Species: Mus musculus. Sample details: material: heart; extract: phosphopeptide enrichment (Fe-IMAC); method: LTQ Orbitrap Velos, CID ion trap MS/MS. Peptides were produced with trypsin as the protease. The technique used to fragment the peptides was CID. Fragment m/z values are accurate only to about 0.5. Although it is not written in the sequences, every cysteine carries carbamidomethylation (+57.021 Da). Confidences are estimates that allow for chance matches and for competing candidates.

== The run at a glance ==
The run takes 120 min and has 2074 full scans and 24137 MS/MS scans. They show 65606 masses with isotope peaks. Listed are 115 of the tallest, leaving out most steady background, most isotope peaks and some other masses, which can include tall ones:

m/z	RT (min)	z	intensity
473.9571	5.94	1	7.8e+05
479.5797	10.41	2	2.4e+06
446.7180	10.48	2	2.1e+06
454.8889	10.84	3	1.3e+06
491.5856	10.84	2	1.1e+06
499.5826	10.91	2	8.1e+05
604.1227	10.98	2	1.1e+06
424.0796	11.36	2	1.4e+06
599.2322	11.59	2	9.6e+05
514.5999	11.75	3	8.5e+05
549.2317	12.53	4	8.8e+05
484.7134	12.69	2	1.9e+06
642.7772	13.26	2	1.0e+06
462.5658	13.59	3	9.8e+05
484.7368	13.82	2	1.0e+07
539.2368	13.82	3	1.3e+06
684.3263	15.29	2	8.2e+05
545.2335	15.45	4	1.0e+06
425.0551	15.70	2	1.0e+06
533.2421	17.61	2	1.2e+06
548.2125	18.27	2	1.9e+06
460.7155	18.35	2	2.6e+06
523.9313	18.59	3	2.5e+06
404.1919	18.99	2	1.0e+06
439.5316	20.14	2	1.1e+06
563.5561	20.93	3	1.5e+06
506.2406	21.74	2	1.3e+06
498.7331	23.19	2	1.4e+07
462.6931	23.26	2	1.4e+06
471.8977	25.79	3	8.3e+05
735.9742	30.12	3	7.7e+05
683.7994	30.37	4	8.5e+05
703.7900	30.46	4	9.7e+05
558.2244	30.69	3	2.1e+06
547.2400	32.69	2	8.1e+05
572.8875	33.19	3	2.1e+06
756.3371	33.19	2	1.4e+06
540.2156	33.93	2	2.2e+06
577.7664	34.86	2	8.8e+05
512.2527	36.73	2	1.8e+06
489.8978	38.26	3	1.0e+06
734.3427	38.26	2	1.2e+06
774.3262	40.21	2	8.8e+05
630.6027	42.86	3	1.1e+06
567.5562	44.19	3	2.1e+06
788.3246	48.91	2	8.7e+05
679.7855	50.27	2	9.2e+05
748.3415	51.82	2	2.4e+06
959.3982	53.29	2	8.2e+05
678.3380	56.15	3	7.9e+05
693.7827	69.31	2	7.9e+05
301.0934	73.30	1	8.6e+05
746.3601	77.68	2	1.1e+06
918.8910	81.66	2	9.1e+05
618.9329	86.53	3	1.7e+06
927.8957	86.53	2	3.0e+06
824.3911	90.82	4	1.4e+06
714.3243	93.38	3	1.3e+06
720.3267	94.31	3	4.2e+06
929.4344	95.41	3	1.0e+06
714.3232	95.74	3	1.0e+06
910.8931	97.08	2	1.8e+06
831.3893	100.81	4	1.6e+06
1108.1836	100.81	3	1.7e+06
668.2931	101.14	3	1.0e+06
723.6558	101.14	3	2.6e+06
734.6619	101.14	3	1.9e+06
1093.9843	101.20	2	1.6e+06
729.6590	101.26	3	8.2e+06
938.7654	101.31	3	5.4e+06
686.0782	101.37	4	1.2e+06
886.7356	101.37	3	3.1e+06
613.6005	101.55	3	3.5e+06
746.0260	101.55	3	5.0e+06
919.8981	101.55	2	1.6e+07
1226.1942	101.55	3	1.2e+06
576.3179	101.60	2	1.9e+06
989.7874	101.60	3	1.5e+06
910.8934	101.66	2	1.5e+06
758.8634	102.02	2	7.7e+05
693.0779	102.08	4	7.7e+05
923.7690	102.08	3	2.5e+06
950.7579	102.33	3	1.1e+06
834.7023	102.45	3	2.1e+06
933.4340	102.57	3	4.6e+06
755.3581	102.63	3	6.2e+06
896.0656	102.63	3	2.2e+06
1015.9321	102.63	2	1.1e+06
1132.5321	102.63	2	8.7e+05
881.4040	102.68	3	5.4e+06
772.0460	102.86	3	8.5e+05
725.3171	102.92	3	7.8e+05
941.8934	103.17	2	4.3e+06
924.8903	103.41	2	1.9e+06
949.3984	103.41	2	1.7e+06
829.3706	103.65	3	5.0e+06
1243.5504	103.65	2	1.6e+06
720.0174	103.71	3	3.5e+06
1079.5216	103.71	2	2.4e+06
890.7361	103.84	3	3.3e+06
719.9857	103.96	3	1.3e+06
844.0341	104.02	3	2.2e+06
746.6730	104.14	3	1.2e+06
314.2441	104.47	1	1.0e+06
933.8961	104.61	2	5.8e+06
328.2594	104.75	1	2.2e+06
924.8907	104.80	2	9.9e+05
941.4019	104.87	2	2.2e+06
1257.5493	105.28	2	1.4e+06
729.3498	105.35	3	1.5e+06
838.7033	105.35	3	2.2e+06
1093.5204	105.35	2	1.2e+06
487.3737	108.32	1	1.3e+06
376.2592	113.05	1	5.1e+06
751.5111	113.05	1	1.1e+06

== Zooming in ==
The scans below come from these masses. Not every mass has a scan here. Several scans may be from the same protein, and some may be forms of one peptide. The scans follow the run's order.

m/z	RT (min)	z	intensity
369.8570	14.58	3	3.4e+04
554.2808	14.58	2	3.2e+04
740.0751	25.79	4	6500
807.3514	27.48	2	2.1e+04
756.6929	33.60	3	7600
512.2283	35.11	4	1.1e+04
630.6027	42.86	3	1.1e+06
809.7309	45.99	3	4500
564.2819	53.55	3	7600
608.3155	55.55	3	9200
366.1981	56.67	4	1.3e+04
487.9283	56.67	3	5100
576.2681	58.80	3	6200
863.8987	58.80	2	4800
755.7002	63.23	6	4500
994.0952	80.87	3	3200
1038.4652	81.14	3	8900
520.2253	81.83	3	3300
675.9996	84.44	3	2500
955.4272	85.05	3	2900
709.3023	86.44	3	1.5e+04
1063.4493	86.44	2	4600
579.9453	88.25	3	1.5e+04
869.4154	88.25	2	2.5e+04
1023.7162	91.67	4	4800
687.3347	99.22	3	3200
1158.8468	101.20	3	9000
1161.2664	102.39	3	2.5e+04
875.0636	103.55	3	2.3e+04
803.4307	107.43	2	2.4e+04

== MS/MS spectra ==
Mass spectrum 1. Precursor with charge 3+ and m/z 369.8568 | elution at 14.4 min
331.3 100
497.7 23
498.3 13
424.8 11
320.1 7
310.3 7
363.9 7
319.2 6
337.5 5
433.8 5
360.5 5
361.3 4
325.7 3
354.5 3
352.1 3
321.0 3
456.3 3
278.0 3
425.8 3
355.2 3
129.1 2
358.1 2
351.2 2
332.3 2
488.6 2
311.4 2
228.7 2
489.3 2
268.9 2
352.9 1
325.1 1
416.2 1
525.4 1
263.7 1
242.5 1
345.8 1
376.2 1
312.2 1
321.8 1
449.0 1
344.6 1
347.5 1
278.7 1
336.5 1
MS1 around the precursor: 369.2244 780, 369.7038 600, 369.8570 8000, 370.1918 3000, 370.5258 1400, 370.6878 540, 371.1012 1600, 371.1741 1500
Likeliest peptide: LKQPST[+79.9663]PTR (85%) / LKQPS[+79.9663]TPTR (10%)
Peak annotations under the best match: 497.7 y8++, 424.8 y7-H2O++, 319.2 b6-H3PO4++, 433.8 y7++, 456.3 y4-H3PO4, 355.2 y3-H2O

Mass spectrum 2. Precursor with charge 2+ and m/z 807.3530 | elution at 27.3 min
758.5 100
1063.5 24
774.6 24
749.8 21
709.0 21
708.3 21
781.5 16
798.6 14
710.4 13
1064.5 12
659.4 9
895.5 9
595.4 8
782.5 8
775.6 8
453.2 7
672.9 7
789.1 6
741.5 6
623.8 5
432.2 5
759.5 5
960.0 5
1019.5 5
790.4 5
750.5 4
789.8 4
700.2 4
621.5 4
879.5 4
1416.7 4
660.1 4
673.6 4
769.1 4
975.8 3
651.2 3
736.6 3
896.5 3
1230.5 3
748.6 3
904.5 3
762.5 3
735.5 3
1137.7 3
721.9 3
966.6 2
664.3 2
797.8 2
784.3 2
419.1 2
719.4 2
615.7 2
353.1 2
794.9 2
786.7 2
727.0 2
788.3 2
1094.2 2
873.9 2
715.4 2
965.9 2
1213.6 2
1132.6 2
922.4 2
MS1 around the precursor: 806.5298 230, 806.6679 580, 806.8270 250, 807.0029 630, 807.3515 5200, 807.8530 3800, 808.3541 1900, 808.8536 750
Likeliest peptide: VVANS[+79.9663]PANADYQER (99%)
Peak annotations: 758.5 p-H3PO4++, 1063.5 y9, 708.3 y12++, 781.5 y6, 798.6 p-H2O++, 710.4 y5, 1064.5 y9 iso1, 659.4 y12-H3PO4++, 895.5 y7, 595.4 y4, 782.5 y6 iso1, 453.2 b5-H3PO4, 672.9 y11++, 432.2 y3, 1019.5 b10, 621.5 b7-H3PO4, 1416.7 y13-H3PO4, 896.5 y7 iso1, 1230.5 y10, 904.5 b9, 735.5 b8-H3PO4, 966.6 y8, 719.4 b7, 1213.6 y10-NH3, 1132.6 y10-H3PO4

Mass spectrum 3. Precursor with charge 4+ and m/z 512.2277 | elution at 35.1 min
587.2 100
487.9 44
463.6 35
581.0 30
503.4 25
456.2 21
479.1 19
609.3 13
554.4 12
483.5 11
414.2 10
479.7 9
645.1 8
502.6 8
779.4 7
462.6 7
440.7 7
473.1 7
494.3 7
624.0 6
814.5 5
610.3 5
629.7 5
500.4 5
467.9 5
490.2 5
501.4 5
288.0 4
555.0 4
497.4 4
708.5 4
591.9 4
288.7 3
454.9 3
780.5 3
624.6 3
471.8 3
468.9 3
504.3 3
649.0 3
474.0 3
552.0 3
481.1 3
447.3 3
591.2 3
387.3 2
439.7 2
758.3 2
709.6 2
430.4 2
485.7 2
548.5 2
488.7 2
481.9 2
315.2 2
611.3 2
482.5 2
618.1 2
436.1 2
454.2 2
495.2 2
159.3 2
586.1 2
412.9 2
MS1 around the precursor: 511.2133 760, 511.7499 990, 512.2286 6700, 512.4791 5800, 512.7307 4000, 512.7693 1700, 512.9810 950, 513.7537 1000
Likeliest peptide: TGEPDEEEGTFRS[+79.9663]SIRR (45%) / TGEPDEEEGTFRSS[+79.9663]IRR (30%) / TGEPDEEEGT[+79.9663]FRSSIRR (20%)
Peak annotations under the best match: 587.2 y14+++, 487.9 p-H3PO4++++, 463.6 b9-H2O++, 288.0 b3, 552.0 y8++

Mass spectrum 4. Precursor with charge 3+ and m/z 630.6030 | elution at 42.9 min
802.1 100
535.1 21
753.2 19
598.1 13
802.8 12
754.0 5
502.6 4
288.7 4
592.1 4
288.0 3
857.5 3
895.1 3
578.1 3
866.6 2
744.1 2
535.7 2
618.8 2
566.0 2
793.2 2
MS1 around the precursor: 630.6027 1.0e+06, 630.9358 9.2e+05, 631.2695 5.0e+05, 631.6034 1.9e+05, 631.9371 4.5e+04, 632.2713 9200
Likeliest peptide: TGEPDEEEGTFRSS[+79.9663]IR (35%) / TGEPDEEEGTFRS[+79.9663]SIR (35%) / TGEPDEEEGT[+79.9663]FRSSIR (15%)
Peak annotations under the best match: 802.1 y13++ or b14++, 535.1 y13+++, 598.1 p-H3PO4+++, 857.5 y14-H2O++, 895.1 y15++, 578.1 y14+++, 866.6 y14++

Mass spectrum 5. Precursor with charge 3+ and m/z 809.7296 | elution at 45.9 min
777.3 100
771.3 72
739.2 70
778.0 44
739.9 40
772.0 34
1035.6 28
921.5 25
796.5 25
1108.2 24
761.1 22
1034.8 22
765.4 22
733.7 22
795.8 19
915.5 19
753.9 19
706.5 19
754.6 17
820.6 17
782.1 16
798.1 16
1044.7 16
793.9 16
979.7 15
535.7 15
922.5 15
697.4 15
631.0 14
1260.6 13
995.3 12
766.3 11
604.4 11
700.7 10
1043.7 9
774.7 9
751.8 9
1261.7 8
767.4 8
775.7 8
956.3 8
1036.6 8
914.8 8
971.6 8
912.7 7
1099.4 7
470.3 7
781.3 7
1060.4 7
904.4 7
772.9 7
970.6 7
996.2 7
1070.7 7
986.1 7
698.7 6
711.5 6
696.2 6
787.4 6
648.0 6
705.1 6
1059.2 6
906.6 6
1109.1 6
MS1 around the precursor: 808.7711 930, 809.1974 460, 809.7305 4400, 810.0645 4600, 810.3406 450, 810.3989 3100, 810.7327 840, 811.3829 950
Likeliest peptide: LVKEESARSS[+79.9663]PELTSESLTQR (60%) / LVKEES[+79.9663]ARSSPELTSESLTQR (25%) / LVKEESARS[+79.9663]SPELTSESLTQR (15%)
Peak annotations under the best match: 777.3 p-H3PO4+++, 739.2 y19+++, 921.5 y8, 1108.2 y19++, 1034.8 y9, 733.7 y6, 795.8 b14-H2O++, 753.9 b13++, 820.6 y7, 979.7 y17++, 535.7 b10-H3PO4++, 922.5 y8 iso1, 697.4 b12++, 631.0 y11++, 1260.6 y11, 995.3 y18-H3PO4++, 604.4 y5, 1261.7 y11 iso1, 956.3 b17++, 912.7 b16++, 470.3 b4, 970.6 y17-H2O++, 787.4 y14-H3PO4++, 705.1 b13-H3PO4++, 1059.2 y19-H3PO4++

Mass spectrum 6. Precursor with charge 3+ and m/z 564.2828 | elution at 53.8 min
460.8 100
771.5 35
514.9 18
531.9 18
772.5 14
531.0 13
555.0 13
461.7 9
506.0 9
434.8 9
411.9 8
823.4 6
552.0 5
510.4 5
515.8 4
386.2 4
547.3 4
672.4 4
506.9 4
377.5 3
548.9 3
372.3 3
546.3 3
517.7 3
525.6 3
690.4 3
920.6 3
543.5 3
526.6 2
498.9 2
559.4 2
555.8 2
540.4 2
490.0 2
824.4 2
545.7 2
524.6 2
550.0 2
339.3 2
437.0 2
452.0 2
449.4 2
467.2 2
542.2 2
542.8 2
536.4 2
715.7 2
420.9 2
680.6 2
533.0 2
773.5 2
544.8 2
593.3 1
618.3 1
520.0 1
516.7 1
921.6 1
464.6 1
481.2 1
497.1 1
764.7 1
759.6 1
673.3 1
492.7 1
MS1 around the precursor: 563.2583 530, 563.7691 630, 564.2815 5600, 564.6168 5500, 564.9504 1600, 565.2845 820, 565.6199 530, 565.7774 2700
Likeliest peptide: YPRPASVPPS[+79.9663]PSLSR (85%) / YPRPASVPPSPSLS[+79.9663]R (5%) / YPRPASVPPSPS[+79.9663]LSR (5%)
Peak annotations under the best match: 460.8 y8++, 771.5 b7, 531.9 p-H3PO4+++, 772.5 b7 iso1, 434.8 b8++, 411.9 y8-H3PO4++, 823.4 y7, 510.4 y9++, 386.2 b7++, 672.4 b6, 517.7 b10-H3PO4++, 920.6 y8, 559.4 y5, 540.4 y11-H3PO4++, 824.4 y7 iso1, 673.3 b6 iso1

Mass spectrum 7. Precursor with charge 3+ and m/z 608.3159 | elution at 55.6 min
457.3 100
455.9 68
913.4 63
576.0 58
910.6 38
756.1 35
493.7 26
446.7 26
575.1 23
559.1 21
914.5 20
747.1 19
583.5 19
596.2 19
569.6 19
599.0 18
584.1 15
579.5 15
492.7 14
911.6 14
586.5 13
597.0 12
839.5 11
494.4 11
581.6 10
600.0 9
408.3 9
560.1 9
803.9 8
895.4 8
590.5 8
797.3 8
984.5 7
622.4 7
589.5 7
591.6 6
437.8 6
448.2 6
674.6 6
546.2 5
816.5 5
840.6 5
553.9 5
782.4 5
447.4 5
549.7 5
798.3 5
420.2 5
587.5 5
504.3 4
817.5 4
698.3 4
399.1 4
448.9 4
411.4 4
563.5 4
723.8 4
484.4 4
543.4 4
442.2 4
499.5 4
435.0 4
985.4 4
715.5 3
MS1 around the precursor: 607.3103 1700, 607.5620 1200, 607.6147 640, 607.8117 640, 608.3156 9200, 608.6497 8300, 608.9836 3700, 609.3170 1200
Likeliest peptide: AKIPGTGTLAPTAS[+79.9663]VSGSK (55%) / AKIPGTGTLAPTASVS[+79.9663]GSK (30%) / AKIPGTGTLAPTASVSGS[+79.9663]K (15%)
Peak annotations under the best match: 457.3 y9++, 455.9 b10++, 913.4 y9, 576.0 p-H3PO4+++, 910.6 b10, 756.1 y16++, 914.5 y9 iso1, 579.5 y13-H3PO4++, 492.7 y10++, 911.6 b10 iso1, 839.5 b9, 581.6 b13-H2O++, 408.3 y9-H3PO4++, 590.5 b13++, 984.5 y10, 674.6 b15-H3PO4++, 840.6 b9 iso1, 504.3 b11++, 985.4 y10 iso1

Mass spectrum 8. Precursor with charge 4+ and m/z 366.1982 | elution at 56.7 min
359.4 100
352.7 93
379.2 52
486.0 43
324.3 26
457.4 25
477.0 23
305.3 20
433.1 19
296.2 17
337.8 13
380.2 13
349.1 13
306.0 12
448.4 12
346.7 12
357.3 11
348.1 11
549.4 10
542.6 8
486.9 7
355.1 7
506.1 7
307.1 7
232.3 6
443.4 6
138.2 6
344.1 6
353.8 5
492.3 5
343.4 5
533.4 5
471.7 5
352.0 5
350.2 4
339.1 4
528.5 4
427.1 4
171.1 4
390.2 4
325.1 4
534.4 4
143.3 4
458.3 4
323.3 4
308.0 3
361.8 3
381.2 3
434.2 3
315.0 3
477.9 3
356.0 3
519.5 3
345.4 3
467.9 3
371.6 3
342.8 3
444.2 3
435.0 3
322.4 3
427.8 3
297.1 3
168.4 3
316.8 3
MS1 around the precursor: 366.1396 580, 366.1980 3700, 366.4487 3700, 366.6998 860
Likeliest peptide: [+27.9949]-HKTGPNLHGLFGR (85%)
Peak annotations: 379.2 y3, 486.0 b9++, 457.4 y8++ or b8++, 477.0 b9-H2O++, 305.3 y8+++ or b8+++, 433.1 y12+++, 337.8 y9+++, 380.2 y3 iso1, 448.4 b8-H2O++ or y8-H2O++, 549.4 y5 or b5, 232.3 y2, 492.3 y4

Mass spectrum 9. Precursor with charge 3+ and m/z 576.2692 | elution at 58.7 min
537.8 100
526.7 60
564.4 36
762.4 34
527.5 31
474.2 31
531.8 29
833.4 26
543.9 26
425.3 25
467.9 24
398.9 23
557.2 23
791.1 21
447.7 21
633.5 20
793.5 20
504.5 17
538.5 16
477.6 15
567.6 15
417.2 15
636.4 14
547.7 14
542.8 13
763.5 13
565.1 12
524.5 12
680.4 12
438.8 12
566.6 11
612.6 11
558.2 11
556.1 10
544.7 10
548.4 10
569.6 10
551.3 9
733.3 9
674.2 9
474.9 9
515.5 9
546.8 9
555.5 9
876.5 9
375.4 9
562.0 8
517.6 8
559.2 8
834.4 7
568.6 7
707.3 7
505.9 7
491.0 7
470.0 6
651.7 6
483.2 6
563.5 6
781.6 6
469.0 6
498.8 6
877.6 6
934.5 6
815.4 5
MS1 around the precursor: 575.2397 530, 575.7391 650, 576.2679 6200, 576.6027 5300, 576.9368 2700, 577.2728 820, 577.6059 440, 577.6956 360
Likeliest peptide: RAIS[+79.9663]GDLTAEEELDK (99%)
Peak annotations: 762.4 y6, 474.2 b9-H2O++, 833.4 y7, 543.9 p-H3PO4+++, 467.9 y8++, 398.9 b8-H3PO4++, 791.1 b14++, 447.7 b8++, 633.5 y5, 793.5 b7, 504.5 y4, 417.2 y7++, 763.5 y6 iso1, 524.5 y9++, 680.4 b6, 612.6 b11++, 876.5 b8-H2O, 375.4 y3, 834.4 y7 iso1, 483.2 b9++, 563.5 b11-H3PO4++, 498.8 b10-H3PO4++, 877.6 b8-H2O iso1, 934.5 y8, 815.4 y7-H2O

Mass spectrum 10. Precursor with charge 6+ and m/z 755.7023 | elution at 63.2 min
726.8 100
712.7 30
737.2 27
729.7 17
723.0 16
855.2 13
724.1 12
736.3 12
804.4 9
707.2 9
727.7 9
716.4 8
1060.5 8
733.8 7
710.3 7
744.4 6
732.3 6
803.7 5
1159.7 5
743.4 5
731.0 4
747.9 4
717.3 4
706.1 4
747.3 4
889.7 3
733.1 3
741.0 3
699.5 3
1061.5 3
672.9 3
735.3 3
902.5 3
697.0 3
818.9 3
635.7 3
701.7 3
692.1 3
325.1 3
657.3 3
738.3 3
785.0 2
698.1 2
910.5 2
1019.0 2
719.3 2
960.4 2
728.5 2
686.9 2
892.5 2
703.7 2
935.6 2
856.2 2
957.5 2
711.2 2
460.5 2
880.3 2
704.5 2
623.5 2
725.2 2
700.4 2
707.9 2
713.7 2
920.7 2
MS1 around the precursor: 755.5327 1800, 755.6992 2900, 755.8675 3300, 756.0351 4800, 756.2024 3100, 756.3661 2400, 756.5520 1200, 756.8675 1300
Likeliest peptide: unidentified

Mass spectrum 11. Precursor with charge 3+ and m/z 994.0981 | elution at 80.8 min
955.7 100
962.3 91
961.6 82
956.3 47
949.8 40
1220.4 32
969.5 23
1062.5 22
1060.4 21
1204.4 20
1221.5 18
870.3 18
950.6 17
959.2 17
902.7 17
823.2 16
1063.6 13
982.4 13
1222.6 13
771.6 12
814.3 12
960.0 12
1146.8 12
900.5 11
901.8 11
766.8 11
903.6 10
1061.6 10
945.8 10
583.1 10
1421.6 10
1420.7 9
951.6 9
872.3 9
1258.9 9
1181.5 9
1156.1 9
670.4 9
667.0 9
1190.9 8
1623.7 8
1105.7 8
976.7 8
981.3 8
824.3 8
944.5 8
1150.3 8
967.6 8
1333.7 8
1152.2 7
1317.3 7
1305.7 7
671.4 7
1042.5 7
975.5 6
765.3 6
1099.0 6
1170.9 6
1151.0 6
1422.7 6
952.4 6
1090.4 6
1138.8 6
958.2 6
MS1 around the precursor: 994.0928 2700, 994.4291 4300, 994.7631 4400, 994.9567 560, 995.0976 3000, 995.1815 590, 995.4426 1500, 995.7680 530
Likeliest peptide: ATNHGVGQAILTS[+79.9663]TESLCCETSSFSDK (40%) / ATNHGVGQAILT[+79.9663]STESLCCETSSFSDK (20%) / ATNHGVGQAILTST[+79.9663]ESLCCETSSFSDK (15%) / ATNHGVGQAILTSTES[+79.9663]LCCETSSFSDK (15%)
Peak annotations under the best match: 961.6 p-H3PO4+++, 949.8 b10, 1220.4 y10, 1062.5 b11, 1060.4 y9, 1221.5 y10 iso1, 950.6 b10 iso1, 1063.6 b11 iso1, 771.6 y7, 900.5 y8, 1061.6 y9 iso1, 583.1 y5, 1421.6 y12 iso1, 1420.7 y12, 1156.1 b21++, 670.4 y6, 1105.7 b20++, 967.6 y17-H3PO4++, 1152.2 y21-H3PO4++, 1042.5 y9-H2O, 765.3 b8, 1151.0 b22-H3PO4++

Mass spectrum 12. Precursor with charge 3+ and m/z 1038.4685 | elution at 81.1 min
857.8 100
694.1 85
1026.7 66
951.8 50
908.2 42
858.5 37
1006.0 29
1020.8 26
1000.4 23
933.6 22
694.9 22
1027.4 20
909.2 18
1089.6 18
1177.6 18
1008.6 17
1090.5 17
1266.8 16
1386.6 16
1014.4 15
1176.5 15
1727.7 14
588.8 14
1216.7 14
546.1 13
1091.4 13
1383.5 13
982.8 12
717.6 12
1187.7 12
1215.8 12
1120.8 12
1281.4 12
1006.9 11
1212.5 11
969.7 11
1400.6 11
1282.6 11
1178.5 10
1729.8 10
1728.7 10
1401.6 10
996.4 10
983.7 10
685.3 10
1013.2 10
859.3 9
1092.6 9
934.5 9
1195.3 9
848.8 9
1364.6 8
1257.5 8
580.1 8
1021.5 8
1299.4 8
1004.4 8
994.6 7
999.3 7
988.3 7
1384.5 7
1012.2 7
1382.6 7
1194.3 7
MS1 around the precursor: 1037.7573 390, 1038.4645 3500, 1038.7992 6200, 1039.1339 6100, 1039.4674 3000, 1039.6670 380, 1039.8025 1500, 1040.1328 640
Likeliest peptide: SNSVDTGPS[+79.9663]SSLSTPTEPLSPTSSLGEERN (20%) / SNS[+79.9663]VDTGPSSSLSTPTEPLSPTSSLGEERN (20%) / SNSVDTGPSS[+79.9663]SLSTPTEPLSPTSSLGEERN (15%) / SNSVDT[+79.9663]GPSSSLSTPTEPLSPTSSLGEERN (10%)
Peak annotations under the best match: 857.8 y16++, 694.1 y13++, 951.8 y18++, 908.2 y17++, 1006.0 p-H3PO4+++, 1089.6 y10, 1386.6 y13, 1176.5 y11, 1727.7 b17, 588.8 y11++, 1383.5 b14-NH3, 717.6 y6, 1212.5 b12, 969.7 b19++, 1400.6 b14, 1728.7 b17 iso1, 1401.6 b14 iso1, 1013.2 b20++, 1364.6 b28-H3PO4++ or y27-H3PO4++, 1299.4 b13, 999.3 y19-H2O++, 1384.5 b14-NH3 iso1, 1012.2 b10, 1382.6 b14-H2O, 1194.3 b12-H2O

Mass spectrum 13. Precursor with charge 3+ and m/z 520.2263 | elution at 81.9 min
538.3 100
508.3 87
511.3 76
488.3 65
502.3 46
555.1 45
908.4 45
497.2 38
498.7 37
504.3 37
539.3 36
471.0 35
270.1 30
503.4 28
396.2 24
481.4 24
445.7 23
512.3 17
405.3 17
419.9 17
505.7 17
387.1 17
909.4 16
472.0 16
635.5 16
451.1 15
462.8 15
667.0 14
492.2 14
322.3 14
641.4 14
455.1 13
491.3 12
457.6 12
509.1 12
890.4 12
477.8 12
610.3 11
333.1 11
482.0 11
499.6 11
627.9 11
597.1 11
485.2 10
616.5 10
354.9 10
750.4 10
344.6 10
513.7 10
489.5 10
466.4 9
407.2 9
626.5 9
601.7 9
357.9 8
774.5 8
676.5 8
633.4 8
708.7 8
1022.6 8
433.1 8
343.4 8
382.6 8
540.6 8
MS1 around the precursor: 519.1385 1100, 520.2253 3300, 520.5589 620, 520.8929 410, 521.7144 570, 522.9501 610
Likeliest peptide: APS[+79.9663]WIDTGLSEM[+15.9949]R (95%)
Peak annotations: 538.3 y4, 511.3 b9++, 502.3 b9-H2O++, 555.1 b10++, 908.4 b8, 504.3 b4-H2O, 539.3 y4 iso1, 405.3 y7++, 909.4 b8 iso1, 635.5 b5, 322.3 y2, 455.1 b8++, 354.9 y6++, 750.4 b6, 633.4 y5-H2O, 433.1 y3-H2O

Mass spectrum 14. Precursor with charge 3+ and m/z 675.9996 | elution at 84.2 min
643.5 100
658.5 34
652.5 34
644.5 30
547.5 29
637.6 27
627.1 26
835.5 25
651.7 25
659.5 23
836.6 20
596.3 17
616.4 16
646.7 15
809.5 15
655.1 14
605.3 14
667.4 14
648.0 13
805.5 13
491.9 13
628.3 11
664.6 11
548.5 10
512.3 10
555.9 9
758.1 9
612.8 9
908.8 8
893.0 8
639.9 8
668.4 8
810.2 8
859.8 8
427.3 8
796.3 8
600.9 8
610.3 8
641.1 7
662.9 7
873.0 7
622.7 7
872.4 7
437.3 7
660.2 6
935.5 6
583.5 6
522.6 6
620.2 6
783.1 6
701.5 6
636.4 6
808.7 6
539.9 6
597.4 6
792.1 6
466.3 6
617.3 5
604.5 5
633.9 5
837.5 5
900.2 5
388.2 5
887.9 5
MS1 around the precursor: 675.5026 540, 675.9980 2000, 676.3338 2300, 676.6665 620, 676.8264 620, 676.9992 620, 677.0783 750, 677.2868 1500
Likeliest peptide: LPPRVDS[+79.9663]AQM[+15.9949]PLILDQH (99%)
Peak annotations: 643.5 p-H3PO4+++, 652.5 b12-H3PO4++, 547.5 b10-H3PO4++ or y9-NH3++, 835.5 y7, 805.5 b14-H2O++, 491.9 y8++, 512.3 y4, 555.9 y9++, 758.1 b13++, 908.8 y15++, 701.5 b12++

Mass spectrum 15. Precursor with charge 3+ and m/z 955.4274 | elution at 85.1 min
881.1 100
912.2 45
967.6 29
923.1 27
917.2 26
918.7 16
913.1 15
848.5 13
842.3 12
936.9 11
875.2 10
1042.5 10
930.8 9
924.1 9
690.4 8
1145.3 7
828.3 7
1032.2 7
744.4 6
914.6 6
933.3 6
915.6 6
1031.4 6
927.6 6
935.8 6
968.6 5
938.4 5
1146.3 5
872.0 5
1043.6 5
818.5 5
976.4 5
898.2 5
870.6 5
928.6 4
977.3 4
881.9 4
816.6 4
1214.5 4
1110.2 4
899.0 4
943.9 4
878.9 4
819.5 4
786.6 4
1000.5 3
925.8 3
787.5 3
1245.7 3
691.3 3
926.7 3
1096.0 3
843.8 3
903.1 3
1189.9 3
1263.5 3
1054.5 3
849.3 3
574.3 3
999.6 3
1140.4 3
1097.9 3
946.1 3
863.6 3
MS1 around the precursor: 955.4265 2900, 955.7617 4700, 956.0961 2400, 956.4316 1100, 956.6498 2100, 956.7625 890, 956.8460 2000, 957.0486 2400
Likeliest peptide: [-17.0265]-QIPSS[+79.9663]PLQQPAS[+79.9663]PNHPGDSPLPTEAR (50%) / [-17.0265]-QIPS[+79.9663]SPLQQPAS[+79.9663]PNHPGDSPLPTEAR (15%) / [-17.0265]-QIPSS[+79.9663]PLQQPASPNHPGDS[+79.9663]PLPTEAR (10%) / [-17.0265]-QIPS[+79.9663]S[+79.9663]PLQQPASPNHPGDSPLPTEAR (5%)
Peak annotations under the best match: 881.1 y24+++, 912.2 y17++ or b16++, 967.6 y9-H2O or y18-NH3++, 923.1 p-H3PO4+++, 918.7 y25+++, 1042.5 y10 or b9, 744.4 y14++, 870.6 y8

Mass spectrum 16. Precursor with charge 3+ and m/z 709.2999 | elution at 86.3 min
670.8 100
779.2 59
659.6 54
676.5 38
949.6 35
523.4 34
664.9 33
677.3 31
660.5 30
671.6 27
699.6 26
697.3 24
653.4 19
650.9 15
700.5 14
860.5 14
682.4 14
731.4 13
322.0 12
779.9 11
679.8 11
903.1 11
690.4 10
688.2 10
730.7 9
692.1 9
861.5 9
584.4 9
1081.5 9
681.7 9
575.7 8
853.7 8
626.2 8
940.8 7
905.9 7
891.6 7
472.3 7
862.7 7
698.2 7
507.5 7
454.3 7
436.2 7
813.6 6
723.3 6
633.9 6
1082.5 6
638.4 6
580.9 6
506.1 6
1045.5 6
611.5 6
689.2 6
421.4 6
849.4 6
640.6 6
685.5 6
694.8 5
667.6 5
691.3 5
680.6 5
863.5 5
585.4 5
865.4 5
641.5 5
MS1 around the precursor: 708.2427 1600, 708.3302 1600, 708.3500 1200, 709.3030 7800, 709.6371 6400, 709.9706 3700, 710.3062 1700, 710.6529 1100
Likeliest peptide: DLSSS[+79.9663]PPGPYGQEM[+15.9949]YVFR (80%) / DLSS[+79.9663]SPPGPYGQEM[+15.9949]YVFR (10%) / DLS[+79.9663]SSPPGPYGQEM[+15.9949]YVFR (5%)
Peak annotations under the best match: 779.2 y13++, 676.5 p-H3PO4+++, 949.6 y16++, 523.4 y8++, 653.4 y10++, 860.5 y6, 731.4 y5, 322.0 y2, 903.1 b16++, 730.7 y12++, 861.5 y6 iso1, 584.4 y4, 1081.5 b10, 681.7 y11++, 853.7 b15++ or y14-H2O++, 905.9 y15++, 472.3 b5-H3PO4, 813.6 y14-H3PO4++, 633.9 b12++, 1082.5 b10 iso1, 1045.5 y8, 421.4 y3

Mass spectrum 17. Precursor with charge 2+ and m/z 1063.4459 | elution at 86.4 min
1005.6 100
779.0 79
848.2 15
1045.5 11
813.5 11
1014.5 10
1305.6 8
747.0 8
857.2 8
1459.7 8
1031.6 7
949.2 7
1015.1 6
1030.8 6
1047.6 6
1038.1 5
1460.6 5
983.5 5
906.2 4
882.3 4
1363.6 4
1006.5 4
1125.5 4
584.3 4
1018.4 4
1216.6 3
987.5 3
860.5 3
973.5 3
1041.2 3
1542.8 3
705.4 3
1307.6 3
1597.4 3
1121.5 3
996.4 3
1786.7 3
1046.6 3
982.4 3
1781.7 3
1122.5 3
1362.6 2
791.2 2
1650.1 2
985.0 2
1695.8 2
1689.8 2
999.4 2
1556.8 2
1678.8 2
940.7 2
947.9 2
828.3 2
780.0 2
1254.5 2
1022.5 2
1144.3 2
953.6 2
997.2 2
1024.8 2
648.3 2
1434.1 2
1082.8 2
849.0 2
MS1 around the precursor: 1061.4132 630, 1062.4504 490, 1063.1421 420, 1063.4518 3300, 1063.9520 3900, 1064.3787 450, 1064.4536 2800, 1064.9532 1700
Likeliest peptide: DLSSS[+79.9663]PPGPYGQEM[+15.9949]YVFR (80%) / DLSS[+79.9663]SPPGPYGQEM[+15.9949]YVFR (5%)
Peak annotations under the best match: 1005.6 y17++, 779.0 y13++, 1045.5 y8, 813.5 y14-H3PO4++, 1014.5 p-H3PO4++, 1305.6 y10, 1459.7 y12, 1460.6 y12 iso1, 983.5 b10-H3PO4, 584.3 y4, 860.5 y6, 1542.8 b14, 1786.7 b16-H2O, 1046.6 y8 iso1, 1362.6 y11, 1556.8 y13

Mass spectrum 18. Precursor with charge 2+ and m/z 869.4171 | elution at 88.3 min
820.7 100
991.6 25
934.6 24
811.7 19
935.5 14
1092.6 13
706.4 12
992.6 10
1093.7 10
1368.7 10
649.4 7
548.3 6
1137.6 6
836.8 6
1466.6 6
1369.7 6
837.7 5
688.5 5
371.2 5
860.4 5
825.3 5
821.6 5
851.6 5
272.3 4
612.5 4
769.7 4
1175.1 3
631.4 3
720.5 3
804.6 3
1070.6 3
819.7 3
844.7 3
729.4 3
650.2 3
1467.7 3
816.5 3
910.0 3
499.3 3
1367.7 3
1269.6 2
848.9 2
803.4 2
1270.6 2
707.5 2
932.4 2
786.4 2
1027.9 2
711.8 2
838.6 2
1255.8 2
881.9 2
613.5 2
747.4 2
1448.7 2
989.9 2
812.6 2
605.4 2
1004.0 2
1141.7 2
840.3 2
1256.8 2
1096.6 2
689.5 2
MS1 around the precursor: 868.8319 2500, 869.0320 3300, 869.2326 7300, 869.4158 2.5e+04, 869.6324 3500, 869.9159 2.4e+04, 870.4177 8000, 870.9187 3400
Likeliest peptide: SLS[+79.9663]DYTGPPQLQVPR (95%) / S[+79.9663]LSDYTGPPQLQVPR (5%)
Peak annotations under the best match: 820.7 p-H3PO4++, 991.6 y9, 934.6 y8, 935.5 y8 iso1, 1092.6 y10, 706.4 b7-H3PO4, 992.6 y9 iso1, 1093.7 y10 iso1, 1368.7 b13-H3PO4, 649.4 b6-H3PO4, 548.3 b5-H3PO4, 1466.6 b13, 1369.7 b13-H3PO4 iso1, 371.2 y3, 860.4 p-H2O++, 272.3 y2, 612.5 y5, 720.5 y13-H3PO4++, 729.4 b6-H2O, 650.2 b6-H3PO4 iso1, 1467.7 b13 iso1, 499.3 y4, 1367.7 b12, 1269.6 b12-H3PO4, 803.4 b8-H3PO4, 1270.6 b12-H3PO4 iso1, 707.5 b7-H3PO4 iso1, 786.4 b7-H2O, 1255.8 y11, 613.5 y5 iso1, 1448.7 b13-H2O, 1141.7 b11-H3PO4, 1256.8 y11 iso1

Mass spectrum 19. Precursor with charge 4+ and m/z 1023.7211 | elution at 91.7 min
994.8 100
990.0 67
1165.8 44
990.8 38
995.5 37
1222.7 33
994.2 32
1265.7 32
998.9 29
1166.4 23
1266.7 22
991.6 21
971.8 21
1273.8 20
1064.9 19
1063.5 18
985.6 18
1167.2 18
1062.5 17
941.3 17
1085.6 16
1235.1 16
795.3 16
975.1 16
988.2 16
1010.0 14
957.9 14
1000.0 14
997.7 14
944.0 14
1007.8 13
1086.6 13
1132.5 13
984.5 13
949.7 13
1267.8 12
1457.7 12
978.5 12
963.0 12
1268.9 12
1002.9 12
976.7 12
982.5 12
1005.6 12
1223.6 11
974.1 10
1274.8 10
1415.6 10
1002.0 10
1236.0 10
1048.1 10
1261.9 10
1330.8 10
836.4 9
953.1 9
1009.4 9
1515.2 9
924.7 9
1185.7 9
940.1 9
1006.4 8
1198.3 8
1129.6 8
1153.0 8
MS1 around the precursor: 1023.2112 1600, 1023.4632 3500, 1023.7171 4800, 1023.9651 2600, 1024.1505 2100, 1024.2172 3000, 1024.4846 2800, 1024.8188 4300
Likeliest peptide: ATNHGVGQAILTS[+79.9663]TESLCCETSSFSDKYGLGHVTEPR selected as M+2 (40%) / ATNHGVGQAILT[+79.9663]STESLCCETSSFSDKYGLGHVTEPR selected as M+2 (15%) / ATNHGVGQAILTST[+79.9663]ESLCCETSSFSDKYGLGHVTEPR selected as M+2 (15%) / ATNHGVGQAILTSTES[+79.9663]LCCETSSFSDKYGLGHVTEPR selected as M+2 (15%)
Peak annotations under the best match: 1165.8 y20++, 1265.7 y22++, 998.9 p-H3PO4++++, 1062.5 b11, 795.3 y7, 1005.6 y18++, 836.4 b9

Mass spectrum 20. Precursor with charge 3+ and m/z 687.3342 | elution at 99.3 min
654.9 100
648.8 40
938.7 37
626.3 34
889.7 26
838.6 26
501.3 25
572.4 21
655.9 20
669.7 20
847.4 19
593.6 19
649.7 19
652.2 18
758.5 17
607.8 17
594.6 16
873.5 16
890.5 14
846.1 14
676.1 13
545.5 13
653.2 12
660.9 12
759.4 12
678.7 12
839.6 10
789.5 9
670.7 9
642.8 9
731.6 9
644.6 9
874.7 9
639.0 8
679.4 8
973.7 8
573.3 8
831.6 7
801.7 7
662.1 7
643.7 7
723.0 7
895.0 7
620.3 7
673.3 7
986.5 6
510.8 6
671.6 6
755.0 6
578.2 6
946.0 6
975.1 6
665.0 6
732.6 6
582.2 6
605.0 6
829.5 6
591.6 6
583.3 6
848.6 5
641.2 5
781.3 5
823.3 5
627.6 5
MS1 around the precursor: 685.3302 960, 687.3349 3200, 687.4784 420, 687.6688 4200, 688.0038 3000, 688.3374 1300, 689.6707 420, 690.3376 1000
Likeliest peptide: LASLS[+79.9663]EKPPAIDWAYYR (98%)
Peak annotations: 654.9 p-H3PO4+++, 938.7 y15++, 626.3 y10++ or y15+++, 889.7 y15-H3PO4++, 838.6 y13++, 501.3 y3, 572.4 y4, 652.2 b12++, 758.5 y5, 873.5 y6, 545.5 b11-H3PO4++, 731.6 b14-H3PO4++, 874.7 y6 iso1, 573.3 y4 iso1, 755.0 y12++

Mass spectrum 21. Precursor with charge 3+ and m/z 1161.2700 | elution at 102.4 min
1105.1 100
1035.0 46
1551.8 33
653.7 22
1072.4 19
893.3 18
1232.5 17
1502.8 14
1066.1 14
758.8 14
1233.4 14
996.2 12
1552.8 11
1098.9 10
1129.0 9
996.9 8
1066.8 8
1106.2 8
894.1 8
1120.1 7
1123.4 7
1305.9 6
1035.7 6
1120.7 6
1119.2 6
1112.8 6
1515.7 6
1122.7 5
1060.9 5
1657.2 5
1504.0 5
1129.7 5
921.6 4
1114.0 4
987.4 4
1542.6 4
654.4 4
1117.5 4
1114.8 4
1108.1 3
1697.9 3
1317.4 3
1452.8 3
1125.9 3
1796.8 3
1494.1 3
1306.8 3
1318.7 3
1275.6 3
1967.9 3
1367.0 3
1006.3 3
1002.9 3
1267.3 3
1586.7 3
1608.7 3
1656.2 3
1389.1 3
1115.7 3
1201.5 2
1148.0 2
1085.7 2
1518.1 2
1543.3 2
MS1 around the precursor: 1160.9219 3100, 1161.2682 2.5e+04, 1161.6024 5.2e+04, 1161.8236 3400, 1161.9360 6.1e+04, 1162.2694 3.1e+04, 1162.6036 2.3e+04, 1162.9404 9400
Likeliest peptide: GIPLPTGDTS[+79.9663]PEPELLPGDPLPPPKEVINGNIK (50%) / GIPLPTGDT[+79.9663]SPEPELLPGDPLPPPKEVINGNIK (25%) / GIPLPT[+79.9663]GDTSPEPELLPGDPLPPPKEVINGNIK (15%)
Peak annotations under the best match: 1105.1 y31+++, 1035.0 y29+++, 653.7 y12++, 1072.4 y30+++, 893.3 y17++, 1232.5 y23++, 1502.8 y28++, 758.8 y14++, 1098.9 y31-H2O+++ or y31-NH3+++, 1305.9 y12, 1119.2 y21++, 921.6 b10-H3PO4, 1697.9 b16, 1317.4 y25-H3PO4++, 1306.8 y12 iso1, 1006.3 y19++

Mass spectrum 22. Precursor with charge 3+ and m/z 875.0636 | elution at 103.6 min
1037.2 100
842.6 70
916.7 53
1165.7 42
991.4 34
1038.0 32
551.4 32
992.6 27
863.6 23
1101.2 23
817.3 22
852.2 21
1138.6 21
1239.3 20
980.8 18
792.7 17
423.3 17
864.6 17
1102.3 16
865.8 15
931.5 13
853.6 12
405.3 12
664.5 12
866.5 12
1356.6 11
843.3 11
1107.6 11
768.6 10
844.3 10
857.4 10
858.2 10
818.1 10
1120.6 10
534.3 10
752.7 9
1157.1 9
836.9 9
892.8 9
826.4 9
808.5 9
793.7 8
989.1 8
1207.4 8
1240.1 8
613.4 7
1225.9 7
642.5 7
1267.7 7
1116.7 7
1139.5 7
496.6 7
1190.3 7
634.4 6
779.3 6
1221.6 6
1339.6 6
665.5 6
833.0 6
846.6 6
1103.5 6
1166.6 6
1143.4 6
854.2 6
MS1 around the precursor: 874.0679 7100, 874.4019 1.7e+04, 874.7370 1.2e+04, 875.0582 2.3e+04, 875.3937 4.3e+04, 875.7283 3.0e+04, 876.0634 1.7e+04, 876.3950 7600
Likeliest peptide: [-17.0265]-QAQRGS[+79.9663]SNVFSMFEQAQIQEFK (50%) / [-17.0265]-QAQRGSS[+79.9663]NVFSMFEQAQIQEFK (40%) / [-17.0265]-QAQRGSSNVFS[+79.9663]MFEQAQIQEFK (10%)
Peak annotations under the best match: 1037.2 b18++, 842.6 p-H3PO4+++, 916.7 b16++, 1165.7 b20++, 991.4 b9, 551.4 y4, 992.6 b9 iso1, 863.6 y7, 1101.2 b19++, 817.3 y13++ or b14++, 1138.6 b10, 1239.3 b21++, 980.8 b17++, 792.7 y6, 423.3 y3, 931.5 b17-H3PO4++, 405.3 y3-H2O, 664.5 y5, 866.5 y14++, 1356.6 b12, 1120.6 y9, 752.7 b13++, 793.7 y6 iso1, 613.4 b11++, 1267.7 y10, 1116.7 b20-H3PO4++, 1139.5 b10 iso1, 1190.3 b21-H3PO4++, 634.4 y10++, 1339.6 b12-NH3, 665.5 y5 iso1, 846.6 y7-NH3

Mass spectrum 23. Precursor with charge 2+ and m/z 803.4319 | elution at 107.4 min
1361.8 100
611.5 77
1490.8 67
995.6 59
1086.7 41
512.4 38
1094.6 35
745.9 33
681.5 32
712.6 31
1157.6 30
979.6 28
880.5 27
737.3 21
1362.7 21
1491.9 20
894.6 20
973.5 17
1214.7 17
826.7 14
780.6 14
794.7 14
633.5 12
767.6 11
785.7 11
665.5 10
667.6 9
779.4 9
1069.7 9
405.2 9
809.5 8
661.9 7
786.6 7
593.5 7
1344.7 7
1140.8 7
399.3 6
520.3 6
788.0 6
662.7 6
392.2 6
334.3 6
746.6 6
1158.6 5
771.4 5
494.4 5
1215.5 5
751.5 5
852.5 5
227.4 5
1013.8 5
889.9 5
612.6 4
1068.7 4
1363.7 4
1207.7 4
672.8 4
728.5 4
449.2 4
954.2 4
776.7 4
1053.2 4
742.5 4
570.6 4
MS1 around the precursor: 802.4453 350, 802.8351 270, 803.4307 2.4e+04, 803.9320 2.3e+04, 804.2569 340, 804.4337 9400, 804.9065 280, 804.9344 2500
Likeliest peptide: [+27.9949]-LKEIVTNFLAGFEP (75%) / LK[+27.9949]EIVTNFLAGFEP (10%)
Peak annotations under the best match: 1361.8 b12, 611.5 b5, 1490.8 b13, 995.6 y9, 1086.7 b9, 512.4 b4, 1094.6 y10, 745.9 b13++, 681.5 b12++, 712.6 b6, 1157.6 b10, 1362.7 b12 iso1, 1491.9 b13 iso1, 894.6 y8, 973.5 b8, 1214.7 b11, 826.7 b7, 780.6 y7, 794.7 p-H2O++, 633.5 y6, 1069.7 b9-NH3, 809.5 b7-NH3, 593.5 b5-H2O, 1344.7 b12-NH3, 1140.8 b10-NH3, 399.3 b3, 520.3 y5, 392.2 y3, 1158.6 b10 iso1, 494.4 b4-H2O, 612.6 b5 iso1, 1068.7 b9-H2O, 1207.7 y11, 449.2 y4

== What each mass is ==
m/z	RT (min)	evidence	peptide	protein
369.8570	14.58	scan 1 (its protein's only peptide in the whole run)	LKQPST[+79.9663]PTR (site uncertain)	Map2k2 (rests on one peptide)
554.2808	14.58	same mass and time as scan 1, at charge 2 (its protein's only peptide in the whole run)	LKQPST[+79.9663]PTR (site uncertain)	Map2k2 (rests on one peptide)
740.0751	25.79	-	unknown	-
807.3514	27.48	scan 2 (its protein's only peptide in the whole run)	VVANS[+79.9663]PANADYQER	Ldb3 (or a close relative) (rests on one peptide)
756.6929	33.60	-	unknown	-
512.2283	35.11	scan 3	TGEPDEEEGTFRS[+79.9663]SIRR (site uncertain)	Fxyd1
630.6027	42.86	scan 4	TGEPDEEEGTFRSS[+79.9663]IR (site uncertain)	Fxyd1
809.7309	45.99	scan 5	LVKEESARSS[+79.9663]PELTSESLTQR (site uncertain)	Svil
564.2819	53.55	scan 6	YPRPASVPPS[+79.9663]PSLSR (site uncertain)	Gys1
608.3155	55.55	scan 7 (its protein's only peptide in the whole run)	AKIPGTGTLAPTAS[+79.9663]VSGSK (site uncertain)	Rtn2 (rests on one peptide)
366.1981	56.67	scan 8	[+27.9949]-HKTGPNLHGLFGR	Cycs
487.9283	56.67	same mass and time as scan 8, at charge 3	[+27.9949]-HKTGPNLHGLFGR	Cycs
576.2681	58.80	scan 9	RAIS[+79.9663]GDLTAEEELDK	Cacna1c
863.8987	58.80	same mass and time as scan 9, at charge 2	RAIS[+79.9663]GDLTAEEELDK	Cacna1c
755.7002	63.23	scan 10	unknown	-
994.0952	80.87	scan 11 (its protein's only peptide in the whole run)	ATNHGVGQAILTS[+79.9663]TESLCCETSSFSDK (site uncertain)	Plin4 (rests on one peptide)
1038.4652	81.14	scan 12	SNSVDTGPS[+79.9663]SSLSTPTEPLSPTSSLGEERN (only a guess)	Gys1, if the peptide is right
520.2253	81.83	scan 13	APS[+79.9663]WIDTGLSEM[+15.9949]R	Cryab
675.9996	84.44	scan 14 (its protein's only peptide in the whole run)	LPPRVDS[+79.9663]AQM[+15.9949]PLILDQH	Sgca (rests on one peptide)
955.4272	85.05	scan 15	[-17.0265]-QIPSS[+79.9663]PLQQPAS[+79.9663]PNHPGDSPLPTEAR (site uncertain)	Svil
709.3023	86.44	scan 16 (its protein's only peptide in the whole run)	DLSSS[+79.9663]PPGPYGQEM[+15.9949]YVFR (site uncertain)	Prkab2 (rests on one peptide)
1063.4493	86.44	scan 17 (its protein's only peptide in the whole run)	DLSSS[+79.9663]PPGPYGQEM[+15.9949]YVFR (site uncertain)	Prkab2 (rests on one peptide)
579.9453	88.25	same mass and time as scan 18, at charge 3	SLS[+79.9663]DYTGPPQLQVPR (site uncertain)	Svil
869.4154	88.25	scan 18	SLS[+79.9663]DYTGPPQLQVPR (site uncertain)	Svil
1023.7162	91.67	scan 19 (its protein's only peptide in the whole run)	ATNHGVGQAILTS[+79.9663]TESLCCETSSFSDKYGLGHVTEPR selected as M+2 (site uncertain)	Plin4 (rests on one peptide)
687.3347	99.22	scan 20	LASLS[+79.9663]EKPPAIDWAYYR	Atp5pd
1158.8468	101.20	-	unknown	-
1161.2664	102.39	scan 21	GIPLPTGDTS[+79.9663]PEPELLPGDPLPPPKEVINGNIK (site uncertain)	Eif3g
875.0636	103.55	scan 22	[-17.0265]-QAQRGS[+79.9663]SNVFSMFEQAQIQEFK (site uncertain)	Myl7
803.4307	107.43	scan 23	[+27.9949]-LKEIVTNFLAGFEP (site uncertain)	Atp5f1a

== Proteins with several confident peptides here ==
- Scans 3 and 4: 2 peptides of Phospholemman (Fxyd1, Q9Z239). These scans cover residues 70-86 of its 92 residues.
- Scans 5, 15 and 18: 3 peptides of Supervillin (Svil, Q8K4L3). These scans cover residues 230-255, 291-311 and 508-522 of its 2170 residues.
- Scans 11 and 19: 2 peptides of Perilipin-4 (Plin4, O88492). These scans cover residues 1114-1150 of its 1403 residues.